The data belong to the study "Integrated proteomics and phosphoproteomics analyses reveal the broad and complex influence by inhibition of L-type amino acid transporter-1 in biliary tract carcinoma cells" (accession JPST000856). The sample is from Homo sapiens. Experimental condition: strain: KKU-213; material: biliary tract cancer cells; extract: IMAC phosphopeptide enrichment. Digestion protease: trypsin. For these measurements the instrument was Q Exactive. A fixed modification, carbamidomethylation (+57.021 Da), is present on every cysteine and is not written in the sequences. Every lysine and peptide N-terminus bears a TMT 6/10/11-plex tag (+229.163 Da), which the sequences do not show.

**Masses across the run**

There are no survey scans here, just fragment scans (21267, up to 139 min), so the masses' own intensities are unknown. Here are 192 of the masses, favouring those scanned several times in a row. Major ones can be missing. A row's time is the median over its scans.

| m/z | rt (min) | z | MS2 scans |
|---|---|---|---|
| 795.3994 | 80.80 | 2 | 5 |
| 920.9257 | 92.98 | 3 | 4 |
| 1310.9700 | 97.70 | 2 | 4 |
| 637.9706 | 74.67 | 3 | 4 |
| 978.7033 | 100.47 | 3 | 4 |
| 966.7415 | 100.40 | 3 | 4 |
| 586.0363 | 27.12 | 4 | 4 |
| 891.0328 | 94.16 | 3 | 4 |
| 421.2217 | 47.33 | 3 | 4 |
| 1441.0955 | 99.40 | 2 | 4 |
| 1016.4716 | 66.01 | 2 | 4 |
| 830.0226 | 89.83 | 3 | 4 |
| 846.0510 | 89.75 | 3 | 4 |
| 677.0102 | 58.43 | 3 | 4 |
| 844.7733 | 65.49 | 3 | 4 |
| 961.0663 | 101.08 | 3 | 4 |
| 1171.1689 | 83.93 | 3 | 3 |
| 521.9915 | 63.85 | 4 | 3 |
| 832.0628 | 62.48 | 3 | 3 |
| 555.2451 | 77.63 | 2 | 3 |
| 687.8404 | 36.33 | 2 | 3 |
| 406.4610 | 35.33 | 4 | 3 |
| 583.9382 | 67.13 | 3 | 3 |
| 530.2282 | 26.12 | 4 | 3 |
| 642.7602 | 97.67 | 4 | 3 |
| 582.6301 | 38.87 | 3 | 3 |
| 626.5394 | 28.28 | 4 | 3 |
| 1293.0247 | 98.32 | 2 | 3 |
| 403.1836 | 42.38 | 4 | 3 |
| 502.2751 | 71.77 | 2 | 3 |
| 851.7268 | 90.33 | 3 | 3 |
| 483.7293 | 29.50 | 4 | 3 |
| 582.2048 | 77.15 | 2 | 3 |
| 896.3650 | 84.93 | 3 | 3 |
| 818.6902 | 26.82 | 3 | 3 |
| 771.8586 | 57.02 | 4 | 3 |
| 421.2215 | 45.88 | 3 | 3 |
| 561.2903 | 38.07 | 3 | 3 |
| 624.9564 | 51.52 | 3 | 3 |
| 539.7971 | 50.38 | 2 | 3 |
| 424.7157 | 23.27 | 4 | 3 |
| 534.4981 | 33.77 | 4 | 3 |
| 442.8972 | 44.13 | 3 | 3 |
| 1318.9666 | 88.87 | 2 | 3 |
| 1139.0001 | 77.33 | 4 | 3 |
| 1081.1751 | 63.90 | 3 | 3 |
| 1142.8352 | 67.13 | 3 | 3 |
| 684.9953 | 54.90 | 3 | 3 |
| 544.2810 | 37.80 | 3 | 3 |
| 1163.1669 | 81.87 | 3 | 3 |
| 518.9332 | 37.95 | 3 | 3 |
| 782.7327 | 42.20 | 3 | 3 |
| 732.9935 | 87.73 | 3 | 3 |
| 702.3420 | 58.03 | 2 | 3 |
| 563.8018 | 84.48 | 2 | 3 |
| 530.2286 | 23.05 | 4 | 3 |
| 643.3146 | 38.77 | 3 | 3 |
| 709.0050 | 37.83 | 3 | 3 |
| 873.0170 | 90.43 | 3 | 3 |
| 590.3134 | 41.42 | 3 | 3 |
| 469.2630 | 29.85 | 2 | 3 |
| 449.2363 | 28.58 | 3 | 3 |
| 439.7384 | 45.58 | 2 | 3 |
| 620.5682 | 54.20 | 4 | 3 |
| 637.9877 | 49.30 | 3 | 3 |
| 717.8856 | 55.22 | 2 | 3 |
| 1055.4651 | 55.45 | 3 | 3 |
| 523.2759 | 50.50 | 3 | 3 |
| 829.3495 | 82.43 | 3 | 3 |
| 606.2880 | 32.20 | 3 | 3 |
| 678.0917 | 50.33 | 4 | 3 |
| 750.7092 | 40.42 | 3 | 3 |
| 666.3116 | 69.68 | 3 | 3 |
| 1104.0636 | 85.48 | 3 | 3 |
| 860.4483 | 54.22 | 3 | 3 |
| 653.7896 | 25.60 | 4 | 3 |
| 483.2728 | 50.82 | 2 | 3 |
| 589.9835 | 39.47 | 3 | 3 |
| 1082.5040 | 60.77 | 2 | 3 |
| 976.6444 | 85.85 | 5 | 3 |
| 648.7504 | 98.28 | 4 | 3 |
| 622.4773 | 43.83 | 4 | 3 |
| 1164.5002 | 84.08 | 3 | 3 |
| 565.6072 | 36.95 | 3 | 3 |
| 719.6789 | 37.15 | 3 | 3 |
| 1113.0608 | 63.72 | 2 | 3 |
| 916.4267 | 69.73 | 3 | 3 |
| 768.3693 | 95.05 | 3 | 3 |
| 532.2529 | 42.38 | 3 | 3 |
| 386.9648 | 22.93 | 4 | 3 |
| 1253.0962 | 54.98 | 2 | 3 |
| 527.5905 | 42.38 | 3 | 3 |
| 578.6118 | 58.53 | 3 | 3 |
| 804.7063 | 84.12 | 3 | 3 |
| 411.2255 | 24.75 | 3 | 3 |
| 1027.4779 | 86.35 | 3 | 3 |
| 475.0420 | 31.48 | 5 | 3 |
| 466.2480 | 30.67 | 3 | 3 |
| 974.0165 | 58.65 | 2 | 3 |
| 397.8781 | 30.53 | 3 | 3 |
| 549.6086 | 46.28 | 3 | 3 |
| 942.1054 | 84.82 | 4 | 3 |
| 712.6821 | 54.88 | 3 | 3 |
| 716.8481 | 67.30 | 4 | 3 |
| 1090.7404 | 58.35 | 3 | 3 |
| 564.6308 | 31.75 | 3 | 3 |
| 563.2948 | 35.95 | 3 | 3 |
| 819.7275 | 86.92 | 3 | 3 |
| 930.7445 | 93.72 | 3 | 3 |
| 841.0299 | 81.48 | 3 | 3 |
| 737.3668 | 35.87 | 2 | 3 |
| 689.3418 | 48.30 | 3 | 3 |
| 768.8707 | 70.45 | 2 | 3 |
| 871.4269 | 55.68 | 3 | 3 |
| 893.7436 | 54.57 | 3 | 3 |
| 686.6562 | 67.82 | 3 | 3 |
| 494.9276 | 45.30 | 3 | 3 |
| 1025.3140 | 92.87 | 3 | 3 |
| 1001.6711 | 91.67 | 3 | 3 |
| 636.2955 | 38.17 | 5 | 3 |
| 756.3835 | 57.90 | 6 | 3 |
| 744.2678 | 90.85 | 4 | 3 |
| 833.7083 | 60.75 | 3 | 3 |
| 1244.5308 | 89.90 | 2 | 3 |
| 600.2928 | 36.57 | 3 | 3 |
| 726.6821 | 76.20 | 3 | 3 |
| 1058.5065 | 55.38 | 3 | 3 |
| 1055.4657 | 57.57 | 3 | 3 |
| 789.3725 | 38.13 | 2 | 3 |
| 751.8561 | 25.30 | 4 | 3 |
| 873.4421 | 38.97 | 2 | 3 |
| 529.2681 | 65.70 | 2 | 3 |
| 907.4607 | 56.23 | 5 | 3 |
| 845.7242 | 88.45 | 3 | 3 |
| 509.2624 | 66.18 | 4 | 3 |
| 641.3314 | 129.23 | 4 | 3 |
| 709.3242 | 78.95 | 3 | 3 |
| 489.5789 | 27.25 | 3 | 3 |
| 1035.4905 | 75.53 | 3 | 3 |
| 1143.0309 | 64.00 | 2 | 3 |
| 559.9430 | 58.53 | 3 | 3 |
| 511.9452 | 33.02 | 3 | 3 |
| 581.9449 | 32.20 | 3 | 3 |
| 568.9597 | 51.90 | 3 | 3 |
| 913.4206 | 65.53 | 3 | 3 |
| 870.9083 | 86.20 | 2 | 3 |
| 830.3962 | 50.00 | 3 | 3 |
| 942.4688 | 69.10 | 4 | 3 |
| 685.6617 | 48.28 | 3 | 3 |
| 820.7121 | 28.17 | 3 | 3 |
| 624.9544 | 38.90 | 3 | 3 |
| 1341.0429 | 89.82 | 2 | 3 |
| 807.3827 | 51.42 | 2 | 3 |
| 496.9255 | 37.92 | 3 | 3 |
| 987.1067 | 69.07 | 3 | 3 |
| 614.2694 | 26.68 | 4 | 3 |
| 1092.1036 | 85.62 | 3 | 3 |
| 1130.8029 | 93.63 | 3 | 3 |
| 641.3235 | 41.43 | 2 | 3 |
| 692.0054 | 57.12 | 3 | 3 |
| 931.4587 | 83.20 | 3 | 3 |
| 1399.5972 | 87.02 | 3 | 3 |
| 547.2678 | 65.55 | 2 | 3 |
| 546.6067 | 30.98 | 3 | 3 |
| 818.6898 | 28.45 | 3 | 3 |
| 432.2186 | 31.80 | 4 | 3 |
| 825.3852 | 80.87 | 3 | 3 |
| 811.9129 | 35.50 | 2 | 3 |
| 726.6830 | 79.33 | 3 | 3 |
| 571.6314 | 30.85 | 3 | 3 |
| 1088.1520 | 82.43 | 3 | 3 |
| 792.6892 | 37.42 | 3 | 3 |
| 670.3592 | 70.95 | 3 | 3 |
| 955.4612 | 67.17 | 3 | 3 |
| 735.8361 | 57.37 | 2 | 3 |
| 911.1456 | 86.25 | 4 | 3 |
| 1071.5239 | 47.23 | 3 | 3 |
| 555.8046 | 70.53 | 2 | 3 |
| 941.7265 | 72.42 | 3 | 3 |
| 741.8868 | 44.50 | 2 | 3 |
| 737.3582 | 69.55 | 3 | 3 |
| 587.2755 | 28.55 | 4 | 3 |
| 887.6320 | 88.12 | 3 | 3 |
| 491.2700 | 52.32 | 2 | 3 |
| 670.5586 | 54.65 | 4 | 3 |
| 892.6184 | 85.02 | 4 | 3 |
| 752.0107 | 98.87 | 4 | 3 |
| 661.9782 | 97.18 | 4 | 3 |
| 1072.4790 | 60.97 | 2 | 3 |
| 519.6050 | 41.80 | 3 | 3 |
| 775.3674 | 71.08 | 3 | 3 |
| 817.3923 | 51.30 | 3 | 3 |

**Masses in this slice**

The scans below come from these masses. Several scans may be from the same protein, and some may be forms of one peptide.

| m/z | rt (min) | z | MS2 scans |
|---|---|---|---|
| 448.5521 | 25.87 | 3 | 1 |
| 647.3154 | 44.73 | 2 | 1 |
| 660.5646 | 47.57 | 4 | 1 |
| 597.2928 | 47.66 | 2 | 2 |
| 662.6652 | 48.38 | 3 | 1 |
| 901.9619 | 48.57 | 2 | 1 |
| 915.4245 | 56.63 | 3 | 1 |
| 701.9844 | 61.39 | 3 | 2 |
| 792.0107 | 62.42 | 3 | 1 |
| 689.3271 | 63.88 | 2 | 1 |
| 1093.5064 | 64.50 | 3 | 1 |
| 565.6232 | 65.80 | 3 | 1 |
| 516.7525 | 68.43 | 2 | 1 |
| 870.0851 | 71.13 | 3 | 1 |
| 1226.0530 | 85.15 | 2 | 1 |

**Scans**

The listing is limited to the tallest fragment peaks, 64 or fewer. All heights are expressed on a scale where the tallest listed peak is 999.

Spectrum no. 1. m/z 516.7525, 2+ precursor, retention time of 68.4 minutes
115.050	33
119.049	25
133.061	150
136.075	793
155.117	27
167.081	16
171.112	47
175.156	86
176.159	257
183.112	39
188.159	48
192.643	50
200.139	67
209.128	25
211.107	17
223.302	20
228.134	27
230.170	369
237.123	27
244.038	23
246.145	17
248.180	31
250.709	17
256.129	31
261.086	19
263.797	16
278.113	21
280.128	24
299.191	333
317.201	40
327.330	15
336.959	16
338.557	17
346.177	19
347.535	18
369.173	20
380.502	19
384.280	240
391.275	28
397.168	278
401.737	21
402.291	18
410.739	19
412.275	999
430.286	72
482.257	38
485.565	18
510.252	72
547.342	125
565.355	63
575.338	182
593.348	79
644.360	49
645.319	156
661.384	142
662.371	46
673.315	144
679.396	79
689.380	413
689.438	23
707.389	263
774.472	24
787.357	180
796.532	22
What each peak is:
- 115.050: y2-H2O
- 133.061: y2
- 136.075: imm. Y
- 171.112: internal LG
- 228.134: y3-H2O
- 230.170: intact tag
- 246.145: y3
- 278.113: internal YN
- 369.173: a1
- 397.168: b1
- 412.275: b2-H3PO4
- 482.257: a2
- 510.252: b2
- 575.338: b3-H3PO4
- 645.319: a3
- 673.315: b3
- 689.380: b4-H3PO4
- 787.357: b4
ID: S[Phospho]LYNLGG
Confidence: 0.98
Protein: Keratin, type II cytoskeletal 5 (KRT5, P13647) (or a close relative), a common contaminant

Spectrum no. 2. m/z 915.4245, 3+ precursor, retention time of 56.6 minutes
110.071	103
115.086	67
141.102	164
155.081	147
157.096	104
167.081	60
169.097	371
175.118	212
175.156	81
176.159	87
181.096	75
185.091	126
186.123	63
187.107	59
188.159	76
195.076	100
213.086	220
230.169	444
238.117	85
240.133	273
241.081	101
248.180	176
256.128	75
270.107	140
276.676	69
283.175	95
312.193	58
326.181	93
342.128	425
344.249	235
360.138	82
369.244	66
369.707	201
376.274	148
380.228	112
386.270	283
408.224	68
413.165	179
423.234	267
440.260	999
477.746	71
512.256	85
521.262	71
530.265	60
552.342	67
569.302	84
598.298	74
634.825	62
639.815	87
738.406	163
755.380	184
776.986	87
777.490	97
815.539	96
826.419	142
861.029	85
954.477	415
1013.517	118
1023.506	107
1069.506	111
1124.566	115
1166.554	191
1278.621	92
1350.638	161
What each peak is:
- 141.102: internal PA-CO
- 155.081: internal PG
- 157.096: internal SP-CO
- 167.081: internal SP-H2O
- 169.097: internal PA
- 175.118: y1
- 185.091: internal SP
- 213.086: internal PD
- 230.169: intact tag
- 238.117: internal PGT-H2O
- 256.128: internal PGT
- 270.107: internal PDG
- 276.676: b3-H3PO4++
- 312.193: b4-H3PO4++
- 326.181: y3-NH3
- 369.707: b5-H3PO4++
- 386.270: b1
- 423.234: y4-NH3
- 440.260: y4
- 477.746: y9++
- 521.262: b8-H3PO4++
- 552.342: b3-H3PO4
- 569.302: y5
- 598.298: b10-H3PO4++
- 738.406: b5-H3PO4
- 755.380: y6
- 826.419: y7
- 954.477: y9
- 1069.506: y10
- 1166.554: y11
- 1350.638: y13
ID: RPS[Phospho]ADSESPGTPSPDGAAWEPPAR
Confidence: 0.99
Protein: Rho guanine nucleotide exchange factor 17 (ARHGEF17, Q96PE2)

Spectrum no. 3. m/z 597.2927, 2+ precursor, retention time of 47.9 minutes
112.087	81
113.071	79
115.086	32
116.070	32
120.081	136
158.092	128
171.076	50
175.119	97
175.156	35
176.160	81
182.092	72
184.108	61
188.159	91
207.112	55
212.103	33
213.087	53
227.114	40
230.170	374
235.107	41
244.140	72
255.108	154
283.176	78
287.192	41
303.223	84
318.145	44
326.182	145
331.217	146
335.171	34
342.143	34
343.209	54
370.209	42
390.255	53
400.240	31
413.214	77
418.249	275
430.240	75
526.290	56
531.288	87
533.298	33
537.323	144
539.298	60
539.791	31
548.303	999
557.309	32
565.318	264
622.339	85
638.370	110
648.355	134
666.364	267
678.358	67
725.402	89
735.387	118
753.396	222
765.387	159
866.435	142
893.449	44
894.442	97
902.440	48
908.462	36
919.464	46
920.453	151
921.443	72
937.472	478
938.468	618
What each peak is:
- 112.087: imm. R-NH3
- 120.081: imm. F
- 158.092: y1-NH3
- 175.119: y1
- 207.112: internal SF-CO
- 230.170: intact tag
- 235.107: internal SF
- 244.140: y2-H3PO4
- 303.223: a1
- 331.217: b1
- 343.209: y3-H3PO4
- 390.255: a2
- 400.240: b2-H2O
- 418.249: b2
- 430.240: y4-H3PO4
- 531.288: y5-H3PO4
- 537.323: a3
- 548.303: precursor-H3PO4++
- 565.318: b3
- 638.370: a4
- 648.355: b4-H2O
- 666.364: b4
- 678.358: y6-H3PO4
- 725.402: a5
- 735.387: b5-H2O
- 753.396: b5
- 765.387: y7-H3PO4
ID: TSFTSVS[Phospho]R
Confidence: 0.99
Protein: Keratin, type II cytoskeletal 5 (KRT5, P13647) (or a close relative), a common contaminant

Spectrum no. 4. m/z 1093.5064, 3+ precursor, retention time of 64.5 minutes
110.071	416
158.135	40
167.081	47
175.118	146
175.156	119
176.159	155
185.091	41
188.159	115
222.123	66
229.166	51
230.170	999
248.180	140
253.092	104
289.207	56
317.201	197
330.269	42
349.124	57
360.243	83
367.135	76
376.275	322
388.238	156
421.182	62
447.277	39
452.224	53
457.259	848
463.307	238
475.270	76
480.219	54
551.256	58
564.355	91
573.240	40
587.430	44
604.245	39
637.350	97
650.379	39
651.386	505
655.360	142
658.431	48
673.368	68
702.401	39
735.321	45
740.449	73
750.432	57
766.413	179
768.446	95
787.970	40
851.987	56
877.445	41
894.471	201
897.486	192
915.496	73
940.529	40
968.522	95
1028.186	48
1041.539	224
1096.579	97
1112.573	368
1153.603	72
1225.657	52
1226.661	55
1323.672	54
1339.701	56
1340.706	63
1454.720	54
What each peak is:
- 110.071: imm. H
- 230.170: intact tag
- 253.092: internal HD
- 289.207: a1
- 317.201: b1
- 360.243: a2
- 367.135: internal HDN
- 376.275: y1
- 388.238: b2
- 421.182: internal PAHD
- 457.259: b3-H3PO4
- 463.307: y2
- 480.219: internal HDNI
- 564.355: y3
- 651.386: y4
- 655.360: b5-H3PO4
- 735.321: b5-H2O
- 766.413: y5
- 768.446: b6-H3PO4
- 877.445: y6-NH3
- 894.471: y6
- 897.486: b7-H3PO4
- 968.522: b8-H3PO4
- 1041.539: y7
- 1096.579: b9-H3PO4
- 1112.573: y8
- 1153.603: b10-H3PO4
- 1225.657: y9
- 1226.661: y9 isotope
- 1339.701: y10
- 1340.706: y10 isotope
- 1454.720: y11
ID: SAS[Phospho]PTIEAQGTS[Phospho]PAHDNIAFQDSTSK
Confidence: 0.50
Other contenders: SASPT[Phospho]IEAQGTS[Phospho]PAHDNIAFQDSTSK (0.30); SAS[Phospho]PTIEAQGT[Phospho]SPAHDNIAFQDSTSK (0.10); SASPT[Phospho]IEAQGT[Phospho]SPAHDNIAFQDSTSK (0.05)
The site of the modification is ambiguous.
Protein: Inositol 1,4,5-triphosphate receptor associated 2 (IRAG2, Q12912)

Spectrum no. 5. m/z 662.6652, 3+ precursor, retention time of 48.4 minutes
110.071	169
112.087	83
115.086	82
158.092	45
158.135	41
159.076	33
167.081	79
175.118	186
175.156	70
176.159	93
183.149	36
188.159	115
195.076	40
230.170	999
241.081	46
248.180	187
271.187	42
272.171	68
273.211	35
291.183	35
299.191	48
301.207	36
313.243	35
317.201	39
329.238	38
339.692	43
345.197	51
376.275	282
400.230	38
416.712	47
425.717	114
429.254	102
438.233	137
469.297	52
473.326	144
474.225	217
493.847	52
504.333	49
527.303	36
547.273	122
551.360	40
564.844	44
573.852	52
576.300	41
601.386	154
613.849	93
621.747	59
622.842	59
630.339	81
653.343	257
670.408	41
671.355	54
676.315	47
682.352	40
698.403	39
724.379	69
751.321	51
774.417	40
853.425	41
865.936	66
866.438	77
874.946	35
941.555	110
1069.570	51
What each peak is:
- 112.087: imm. R-NH3
- 230.170: intact tag
- 376.275: y1
- 416.712: b5++
- 504.333: y2
- 547.273: b3
- 601.386: y3
- 670.408: y4-H3PO4
- 676.315: b4
- 941.555: y7-H3PO4
ID: MGEERNSAIS[Phospho]PQK at M+1
Confidence: 0.70
Other contenders: MGEERN[Deamidated]S[Phospho]AISPQK (0.15); another sequence or form (0.15)
Protein: Zinc finger protein 644 (ZNF644, Q9H582)

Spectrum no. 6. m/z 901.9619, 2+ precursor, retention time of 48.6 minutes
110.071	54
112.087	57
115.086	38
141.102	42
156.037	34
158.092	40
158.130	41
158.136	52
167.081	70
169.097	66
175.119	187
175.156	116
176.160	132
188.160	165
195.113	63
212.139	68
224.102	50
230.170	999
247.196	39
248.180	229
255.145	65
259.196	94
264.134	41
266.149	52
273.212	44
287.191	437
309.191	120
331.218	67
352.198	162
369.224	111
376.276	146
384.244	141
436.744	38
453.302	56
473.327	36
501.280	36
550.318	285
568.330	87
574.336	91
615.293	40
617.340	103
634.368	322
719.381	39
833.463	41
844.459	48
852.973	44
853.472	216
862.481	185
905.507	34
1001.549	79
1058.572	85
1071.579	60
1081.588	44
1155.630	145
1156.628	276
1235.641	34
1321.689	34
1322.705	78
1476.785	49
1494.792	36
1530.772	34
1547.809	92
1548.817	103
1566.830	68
What each peak is:
- 112.087: imm. R-NH3
- 158.092: y1-NH3
- 175.119: y1
- 230.170: intact tag
- 255.145: y2-NH3
- 259.196: a1
- 266.149: internal PPA
- 287.191: b1
- 352.198: y3-NH3
- 369.224: y3
- 384.244: b2
- 453.302: a3
- 501.280: y10++
- 550.318: b4-H3PO4
- 617.340: y6-NH3
- 634.368: y6
- 833.463: y8
- 852.973: precursor-H3PO4++
- 1001.549: y10
- 1058.572: y11
- 1071.579: b10-H3PO4
- 1155.630: y12
- 1321.689: y14-H3PO4
ID: GPPS[Phospho]PGPAAQPPAPPR
Confidence: 0.99
Protein: Selenoprotein N (SELENON, Q9NZV5)

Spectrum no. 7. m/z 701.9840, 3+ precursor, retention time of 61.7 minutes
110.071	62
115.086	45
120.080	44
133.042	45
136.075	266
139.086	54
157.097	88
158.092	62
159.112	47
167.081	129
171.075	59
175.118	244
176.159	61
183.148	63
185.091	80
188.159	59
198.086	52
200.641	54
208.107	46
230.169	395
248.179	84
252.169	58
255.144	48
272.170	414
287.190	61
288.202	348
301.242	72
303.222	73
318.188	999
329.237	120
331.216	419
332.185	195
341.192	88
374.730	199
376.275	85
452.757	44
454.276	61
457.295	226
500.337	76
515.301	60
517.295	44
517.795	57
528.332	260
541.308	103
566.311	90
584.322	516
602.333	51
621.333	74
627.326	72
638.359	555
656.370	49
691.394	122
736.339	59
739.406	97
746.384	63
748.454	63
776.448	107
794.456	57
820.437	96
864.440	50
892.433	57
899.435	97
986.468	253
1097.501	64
What each peak is:
- 133.042: imm. C(cam)
- 158.092: y1-NH3
- 175.118: y1
- 230.169: intact tag
- 255.144: y2-NH3
- 272.170: y2
- 303.222: a1
- 331.216: b1
- 341.192: y3-H3PO4
- 454.276: y4-H3PO4
- 515.301: b3
- 541.308: y5-H3PO4
- 584.322: b4-H3PO4
- 638.359: y6-H3PO4
- 736.339: y6
- 739.406: y7-H3PO4
- 794.456: b6-H3PO4
- 864.440: a6
- 892.433: b6
- 899.435: y8-H3PO4
- 986.468: y9-H3PO4
ID: TPSS[Phospho]PLQSCTPSLS[Phospho]PR
Confidence: 0.95
Protein: Adrenocortical dysplasia protein homolog (ACD, Q96AP0)

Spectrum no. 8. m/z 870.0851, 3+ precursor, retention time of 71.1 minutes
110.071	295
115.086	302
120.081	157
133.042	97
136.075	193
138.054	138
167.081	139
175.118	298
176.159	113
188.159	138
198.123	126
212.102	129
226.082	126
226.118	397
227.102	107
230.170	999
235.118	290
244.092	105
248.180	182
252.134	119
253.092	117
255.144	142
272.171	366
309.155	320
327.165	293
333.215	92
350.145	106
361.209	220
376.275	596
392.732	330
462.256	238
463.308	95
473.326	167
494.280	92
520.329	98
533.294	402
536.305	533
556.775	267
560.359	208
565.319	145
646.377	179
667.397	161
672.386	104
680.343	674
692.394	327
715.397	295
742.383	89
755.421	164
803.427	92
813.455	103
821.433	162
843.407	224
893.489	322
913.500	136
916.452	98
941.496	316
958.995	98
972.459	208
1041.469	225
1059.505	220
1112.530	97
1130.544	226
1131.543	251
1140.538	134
What each peak is:
- 175.118: y1
- 230.170: intact tag
- 255.144: y2-NH3
- 272.171: y2
- 309.155: internal PQT-H2O
- 327.165: internal PQT
- 333.215: a1
- 361.209: b1
- 462.256: b2
- 533.294: b3
- 646.377: b4
- 715.397: b5-H3PO4
- 742.383: y6
- 941.496: b7-H3PO4
- 1059.505: y9
- 1112.530: y10-H2O
- 1130.544: y10
- 1131.543: y10 isotope
ID: MTAIS[Phospho]PEPQTLASTEQNEVPR
Confidence: 0.98
Protein: Zinc finger protein 483 (ZNF483, Q8TF39)

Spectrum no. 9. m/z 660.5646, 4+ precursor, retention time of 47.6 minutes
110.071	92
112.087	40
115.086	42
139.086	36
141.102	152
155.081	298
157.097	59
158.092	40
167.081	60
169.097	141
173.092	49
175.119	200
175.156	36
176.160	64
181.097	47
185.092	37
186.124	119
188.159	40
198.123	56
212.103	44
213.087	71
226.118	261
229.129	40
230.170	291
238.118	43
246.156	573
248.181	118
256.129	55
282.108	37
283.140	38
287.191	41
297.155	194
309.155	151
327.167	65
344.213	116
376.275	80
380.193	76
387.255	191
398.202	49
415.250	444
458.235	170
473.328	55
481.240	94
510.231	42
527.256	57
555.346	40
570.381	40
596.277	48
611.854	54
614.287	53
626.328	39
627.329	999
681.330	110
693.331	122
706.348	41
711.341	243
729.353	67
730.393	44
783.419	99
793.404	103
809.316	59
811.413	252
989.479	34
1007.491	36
What each peak is:
- 112.087: imm. R-NH3
- 141.102: internal AP-CO
- 155.081: internal PG
- 157.097: internal PS-CO
- 158.092: y1-NH3
- 167.081: internal PS-H2O
- 169.097: internal AP
- 173.092: internal AT
- 175.119: y1
- 181.097: y3++
- 185.092: internal PS
- 198.123: internal QP-CO
- 213.087: internal PD
- 226.118: internal QP
- 229.129: y2-NH3
- 230.170: intact tag
- 238.118: internal TPG-H2O
- 246.156: y2
- 256.129: internal TPG
- 287.191: b1
- 297.155: internal PAQ
- 327.167: internal PGAT
- 344.213: b2
- 387.255: a3
- 398.202: internal PGATA
- 415.250: b3
- 458.235: y4
- 481.240: internal PAQPS
- 527.256: y5-H3PO4
- 614.287: y6-H3PO4
- 627.329: b5
- 711.341: y7-H3PO4
- 783.419: a7
- 793.404: b7-H2O
- 809.316: y7
- 811.413: b7
- 1007.491: y10-H3PO4
ID: GGAPDPSPGATATPGAPAQPSS[Phospho]PDAR
Confidence: 0.95
Protein: Zinc finger and BTB domain-containing protein 7A (ZBTB7A, O95365)

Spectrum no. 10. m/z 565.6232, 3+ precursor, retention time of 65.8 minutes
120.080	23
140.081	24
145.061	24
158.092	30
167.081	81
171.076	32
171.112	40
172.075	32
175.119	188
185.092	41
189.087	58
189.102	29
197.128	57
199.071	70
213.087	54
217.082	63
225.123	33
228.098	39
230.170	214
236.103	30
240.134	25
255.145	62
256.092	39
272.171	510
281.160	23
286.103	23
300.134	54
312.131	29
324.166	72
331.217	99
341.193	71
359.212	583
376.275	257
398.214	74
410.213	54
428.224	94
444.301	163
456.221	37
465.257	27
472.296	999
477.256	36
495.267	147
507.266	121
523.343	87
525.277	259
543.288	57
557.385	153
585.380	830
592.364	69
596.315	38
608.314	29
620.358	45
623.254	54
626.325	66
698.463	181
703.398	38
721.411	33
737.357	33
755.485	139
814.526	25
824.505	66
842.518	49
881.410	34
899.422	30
What each peak is:
- 145.061: internal GS
- 158.092: y1-NH3
- 167.081: internal PS-H2O
- 171.112: internal LG
- 175.119: y1
- 185.092: internal PS
- 189.087: internal SE-CO
- 199.071: internal SE-H2O
- 217.082: internal SE
- 230.170: intact tag
- 255.145: y2-NH3
- 272.171: y2
- 312.131: y5++
- 331.217: a1
- 341.193: y3-H3PO4
- 359.212: b1
- 428.224: y4-H3PO4
- 444.301: a2
- 472.296: b2
- 525.277: y5-H3PO4
- 557.385: a3
- 585.380: b3
- 623.254: y5
- 626.325: y6-H3PO4
- 698.463: b4
- 755.485: b5
- 814.526: a6
- 824.505: b6-H2O
- 842.518: b6
- 899.422: y9-H3PO4
ID: ELILGSETPSS[Phospho]PR
Confidence: 0.98
Protein: Adrenocortical dysplasia protein homolog (ACD, Q96AP0)

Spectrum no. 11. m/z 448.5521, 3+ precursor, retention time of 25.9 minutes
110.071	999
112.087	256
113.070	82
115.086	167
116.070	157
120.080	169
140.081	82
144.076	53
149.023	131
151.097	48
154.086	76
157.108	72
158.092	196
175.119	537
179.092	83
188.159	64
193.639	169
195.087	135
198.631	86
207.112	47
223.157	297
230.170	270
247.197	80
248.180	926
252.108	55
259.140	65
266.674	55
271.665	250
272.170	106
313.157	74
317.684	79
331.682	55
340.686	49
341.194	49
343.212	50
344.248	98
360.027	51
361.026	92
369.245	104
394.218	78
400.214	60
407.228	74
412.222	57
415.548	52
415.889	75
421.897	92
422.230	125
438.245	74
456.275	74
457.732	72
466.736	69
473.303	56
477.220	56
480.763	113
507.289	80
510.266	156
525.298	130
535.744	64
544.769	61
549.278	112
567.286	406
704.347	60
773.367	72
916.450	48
What each peak is:
- 110.071: imm. H
- 112.087: imm. R-NH3
- 120.080: imm. F
- 157.108: y1-H2O
- 158.092: y1-NH3
- 175.119: y1
- 193.639: b1++
- 230.170: intact tag
- 259.140: y2-NH3
- 271.665: b3-H3PO4++
- 412.222: b6-H3PO4++
- 415.889: precursor-H3PO4+++
- 456.275: b2-NH3
- 473.303: b2
- 510.266: y4
- 549.278: y5-H2O
- 567.286: y5
- 704.347: y6
- 773.367: y7-H3PO4
ID: RSS[Phospho]HGSFTR
Confidence: 0.98
Protein: Rho guanine nucleotide exchange factor 17 (ARHGEF17, Q96PE2)

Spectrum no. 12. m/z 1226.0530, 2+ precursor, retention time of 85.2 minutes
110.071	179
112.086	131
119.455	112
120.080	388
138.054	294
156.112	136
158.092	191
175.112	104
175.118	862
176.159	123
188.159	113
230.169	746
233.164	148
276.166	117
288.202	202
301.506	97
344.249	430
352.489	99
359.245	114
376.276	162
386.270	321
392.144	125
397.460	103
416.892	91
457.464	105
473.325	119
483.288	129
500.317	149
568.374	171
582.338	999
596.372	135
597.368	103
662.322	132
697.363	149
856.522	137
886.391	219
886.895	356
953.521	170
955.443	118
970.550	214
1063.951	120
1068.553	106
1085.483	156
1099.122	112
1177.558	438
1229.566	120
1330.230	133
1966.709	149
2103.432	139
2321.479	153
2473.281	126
What each peak is:
- 112.086: imm. R-NH3
- 120.080: imm. F
- 158.092: y1-NH3
- 175.118: y1
- 230.169: intact tag
- 288.202: y2
- 386.270: b1
- 392.144: internal EDF
- 483.288: b2-NH3
- 500.317: b2
- 582.338: y4
- 596.372: b3-NH3
- 697.363: y5
- 886.391: b13-H3PO4++
- 886.895: b13-H3PO4++ isotope
- 953.521: b6-NH3
- 955.443: y7
- 970.550: b6
- 1068.553: b7-NH3
ID: RNLLEDDS[Phospho]DEEEDFFLR
Confidence: 0.99
Protein: Vesicle-associated membrane protein 4 (VAMP4, O75379)

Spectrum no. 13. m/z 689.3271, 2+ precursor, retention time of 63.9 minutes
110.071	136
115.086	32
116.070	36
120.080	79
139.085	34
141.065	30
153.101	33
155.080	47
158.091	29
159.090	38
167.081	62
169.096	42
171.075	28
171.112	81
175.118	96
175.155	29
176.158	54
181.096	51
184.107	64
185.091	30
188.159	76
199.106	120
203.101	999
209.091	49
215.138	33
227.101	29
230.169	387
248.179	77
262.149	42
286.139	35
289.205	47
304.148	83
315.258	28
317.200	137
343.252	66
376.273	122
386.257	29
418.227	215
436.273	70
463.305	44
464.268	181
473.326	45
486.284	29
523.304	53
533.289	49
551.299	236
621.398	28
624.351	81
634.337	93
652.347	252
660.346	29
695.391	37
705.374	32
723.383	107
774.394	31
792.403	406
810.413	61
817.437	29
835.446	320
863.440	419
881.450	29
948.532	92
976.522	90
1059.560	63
What each peak is:
- 120.080: imm. F
- 185.091: y2-H2O
- 203.101: y2
- 230.169: intact tag
- 286.139: y3-H3PO4
- 289.205: a1
- 317.200: b1
- 436.273: a2
- 464.268: b2
- 523.304: a3
- 533.289: b3-H2O
- 551.299: b3
- 624.351: a4
- 634.337: b4-H2O
- 652.347: b4
- 695.391: a5
- 705.374: b5-H2O
- 723.383: b5
- 792.403: b6-H2O
- 810.413: b6
- 863.440: b7-H2O
- 881.450: b7
- 976.522: b8-H2O
ID: SFSTASAIT[Phospho]PS
Confidence: 0.95
Protein: Keratin, type II cytoskeletal 5 (KRT5, P13647) (or a close relative), a common contaminant

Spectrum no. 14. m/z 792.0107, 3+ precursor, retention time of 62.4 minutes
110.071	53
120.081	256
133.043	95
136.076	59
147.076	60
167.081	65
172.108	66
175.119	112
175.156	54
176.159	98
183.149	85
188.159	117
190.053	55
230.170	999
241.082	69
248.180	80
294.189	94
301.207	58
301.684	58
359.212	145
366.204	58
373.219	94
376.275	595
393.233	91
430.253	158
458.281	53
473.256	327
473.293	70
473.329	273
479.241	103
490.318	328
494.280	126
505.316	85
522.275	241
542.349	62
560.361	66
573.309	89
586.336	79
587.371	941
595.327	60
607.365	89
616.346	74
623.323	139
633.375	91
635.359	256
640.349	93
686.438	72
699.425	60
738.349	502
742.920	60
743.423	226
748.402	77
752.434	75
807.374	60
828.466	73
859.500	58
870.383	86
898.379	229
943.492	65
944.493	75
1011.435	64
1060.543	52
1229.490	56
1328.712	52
What each peak is:
- 120.081: imm. F
- 133.043: imm. C(cam)
- 136.076: imm. Y
- 230.170: intact tag
- 294.189: y3++
- 376.275: y1
- 393.233: b1
- 473.293: y2-NH3
- 490.318: y2
- 494.280: b2
- 587.371: y3
- 595.327: a3
- 623.323: b3
- 686.438: y4
- 738.349: b4
- 870.383: a5
- 898.379: b5
- 943.492: y6-NH3
- 944.493: y6-NH3 isotope
- 1229.490: b8-H3PO4
ID: YTEDCFS[Phospho]DSNCVPNK
Confidence: 0.75
Other contenders: YTEDCFSDS[Phospho]NCVPNK (0.25)
The site of the modification is ambiguous.
Protein: Zinc finger protein 644 (ZNF644, Q9H582)

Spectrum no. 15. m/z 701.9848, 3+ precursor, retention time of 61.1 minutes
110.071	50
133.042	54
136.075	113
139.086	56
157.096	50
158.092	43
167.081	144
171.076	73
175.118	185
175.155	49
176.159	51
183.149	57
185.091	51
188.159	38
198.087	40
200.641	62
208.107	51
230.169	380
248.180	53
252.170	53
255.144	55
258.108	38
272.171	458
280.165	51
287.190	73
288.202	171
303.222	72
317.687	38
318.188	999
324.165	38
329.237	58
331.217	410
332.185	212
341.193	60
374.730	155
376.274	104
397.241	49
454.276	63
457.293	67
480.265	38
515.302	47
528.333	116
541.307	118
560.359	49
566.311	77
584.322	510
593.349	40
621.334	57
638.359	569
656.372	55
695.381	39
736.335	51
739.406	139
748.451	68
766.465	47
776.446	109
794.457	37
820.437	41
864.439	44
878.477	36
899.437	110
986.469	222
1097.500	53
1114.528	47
The same precursor as scan 7. Recurring here: that scan's b1, b3, y1, y2 and y6.
What each peak is:
- 133.042: imm. C(cam)
- 157.096: internal PS-CO
- 158.092: y1-NH3
- 167.081: internal PS-H2O
- 175.118: y1
- 185.091: internal PS
- 230.169: intact tag
- 255.144: y2-NH3
- 272.171: y2
- 303.222: a1
- 331.217: b1
- 341.193: y3-H3PO4
- 454.276: y4-H3PO4
- 515.302: b3
- 541.307: y5-H3PO4
- 584.322: b4-H3PO4
- 638.359: y6-H3PO4
- 736.335: y6
- 739.406: y7-H3PO4
- 794.457: b6-H3PO4
- 899.437: y8-H3PO4
- 986.469: y9-H3PO4
- 1114.528: y10-H3PO4
ID: TPSS[Phospho]PLQSCTPSLS[Phospho]PR
Confidence: 0.98
Protein: Adrenocortical dysplasia protein homolog (ACD, Q96AP0)

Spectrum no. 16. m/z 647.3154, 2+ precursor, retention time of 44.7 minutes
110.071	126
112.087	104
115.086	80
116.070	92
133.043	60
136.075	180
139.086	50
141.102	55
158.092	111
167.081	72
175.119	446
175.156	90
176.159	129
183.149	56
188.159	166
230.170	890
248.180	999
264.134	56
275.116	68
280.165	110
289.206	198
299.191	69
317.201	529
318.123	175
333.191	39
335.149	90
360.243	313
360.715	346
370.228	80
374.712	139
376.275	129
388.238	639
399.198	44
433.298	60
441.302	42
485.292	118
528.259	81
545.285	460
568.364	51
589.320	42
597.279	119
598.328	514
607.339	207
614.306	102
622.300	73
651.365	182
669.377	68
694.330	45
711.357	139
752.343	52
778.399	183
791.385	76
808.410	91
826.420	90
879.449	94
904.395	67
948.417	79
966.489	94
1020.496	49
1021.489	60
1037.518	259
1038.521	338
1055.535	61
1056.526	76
What each peak is:
- 112.087: imm. R-NH3
- 133.043: imm. C(cam)
- 158.092: y1-NH3
- 175.119: y1
- 230.170: intact tag
- 289.206: a1
- 317.201: b1
- 318.123: y2-NH3
- 335.149: y2
- 360.243: a2
- 370.228: b2-H2O
- 388.238: b2
- 485.292: b3
- 528.259: y4-NH3
- 545.285: y4
- 598.328: precursor-H3PO4++
- 614.306: y5-H3PO4
- 651.365: b5-H3PO4
- 711.357: y6-H3PO4
- 808.410: y7-H3PO4
- 879.449: y8-H3PO4
ID: SAPPS[Phospho]PLCR
Confidence: 0.99
Protein: PHD finger protein 1 (PHF1, O43189)

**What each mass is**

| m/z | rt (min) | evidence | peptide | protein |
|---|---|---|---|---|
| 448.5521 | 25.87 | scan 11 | RSS[Phospho]HGSFTR | ARHGEF17 |
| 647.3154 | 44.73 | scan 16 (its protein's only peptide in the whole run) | SAPPS[Phospho]PLCR | PHF1 (rests on one peptide) |
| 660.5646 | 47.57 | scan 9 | GGAPDPSPGATATPGAPAQPSS[Phospho]PDAR | ZBTB7A |
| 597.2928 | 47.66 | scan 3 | TSFTSVS[Phospho]R | KRT5 (or a close relative), a contaminant |
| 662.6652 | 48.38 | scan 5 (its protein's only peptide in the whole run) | MGEERNSAIS[Phospho]PQK at M+1 (modification uncertain) | ZNF644 (rests on one peptide) |
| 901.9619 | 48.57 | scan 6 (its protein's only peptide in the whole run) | GPPS[Phospho]PGPAAQPPAPPR | SELENON (rests on one peptide) |
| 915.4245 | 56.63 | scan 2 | RPS[Phospho]ADSESPGTPSPDGAAWEPPAR | ARHGEF17 |
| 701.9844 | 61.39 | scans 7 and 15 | TPSS[Phospho]PLQSCTPSLS[Phospho]PR | ACD |
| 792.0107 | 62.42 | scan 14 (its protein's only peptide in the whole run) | YTEDCFS[Phospho]DSNCVPNK (site uncertain) | ZNF644 (rests on one peptide) |
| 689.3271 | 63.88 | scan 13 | SFSTASAIT[Phospho]PS | KRT5 (or a close relative), a contaminant |
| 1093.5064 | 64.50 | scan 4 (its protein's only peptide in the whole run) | SAS[Phospho]PTIEAQGTS[Phospho]PAHDNIAFQDSTSK (site uncertain) | IRAG2 (rests on one peptide) |
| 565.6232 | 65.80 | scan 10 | ELILGSETPSS[Phospho]PR | ACD |
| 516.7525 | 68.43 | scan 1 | S[Phospho]LYNLGG | KRT5 (or a close relative), a contaminant |
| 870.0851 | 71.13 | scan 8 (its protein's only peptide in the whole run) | MTAIS[Phospho]PEPQTLASTEQNEVPR | ZNF483 (rests on one peptide) |
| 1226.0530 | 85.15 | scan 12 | RNLLEDDS[Phospho]DEEEDFFLR | VAMP4 |

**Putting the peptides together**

- Scans 1, 3 and 13: 3 peptides of Keratin, type II cytoskeletal 5 (KRT5, P13647), a common contaminant. These scans cover residues 16-26, 30-37 and 64-70 of its 590 residues. 1 of the peptides could also come from a close relative.
- Scans 2 and 11: 2 peptides of Rho guanine nucleotide exchange factor 17 (ARHGEF17, Q96PE2). These scans cover residues 140-163 and 1715-1723 of its 2063 residues.
- Scans 5 and 14: 2 peptides of Zinc finger protein 644 (ZNF644, Q9H582). These scans cover residues 303-317 and 1180-1192 of its 1327 residues.
- Scans 7, 10 and 15: 2 peptides of Adrenocortical dysplasia protein homolog (ACD, Q96AP0). These scans cover residues 15-27 and 336-351 of its 458 residues.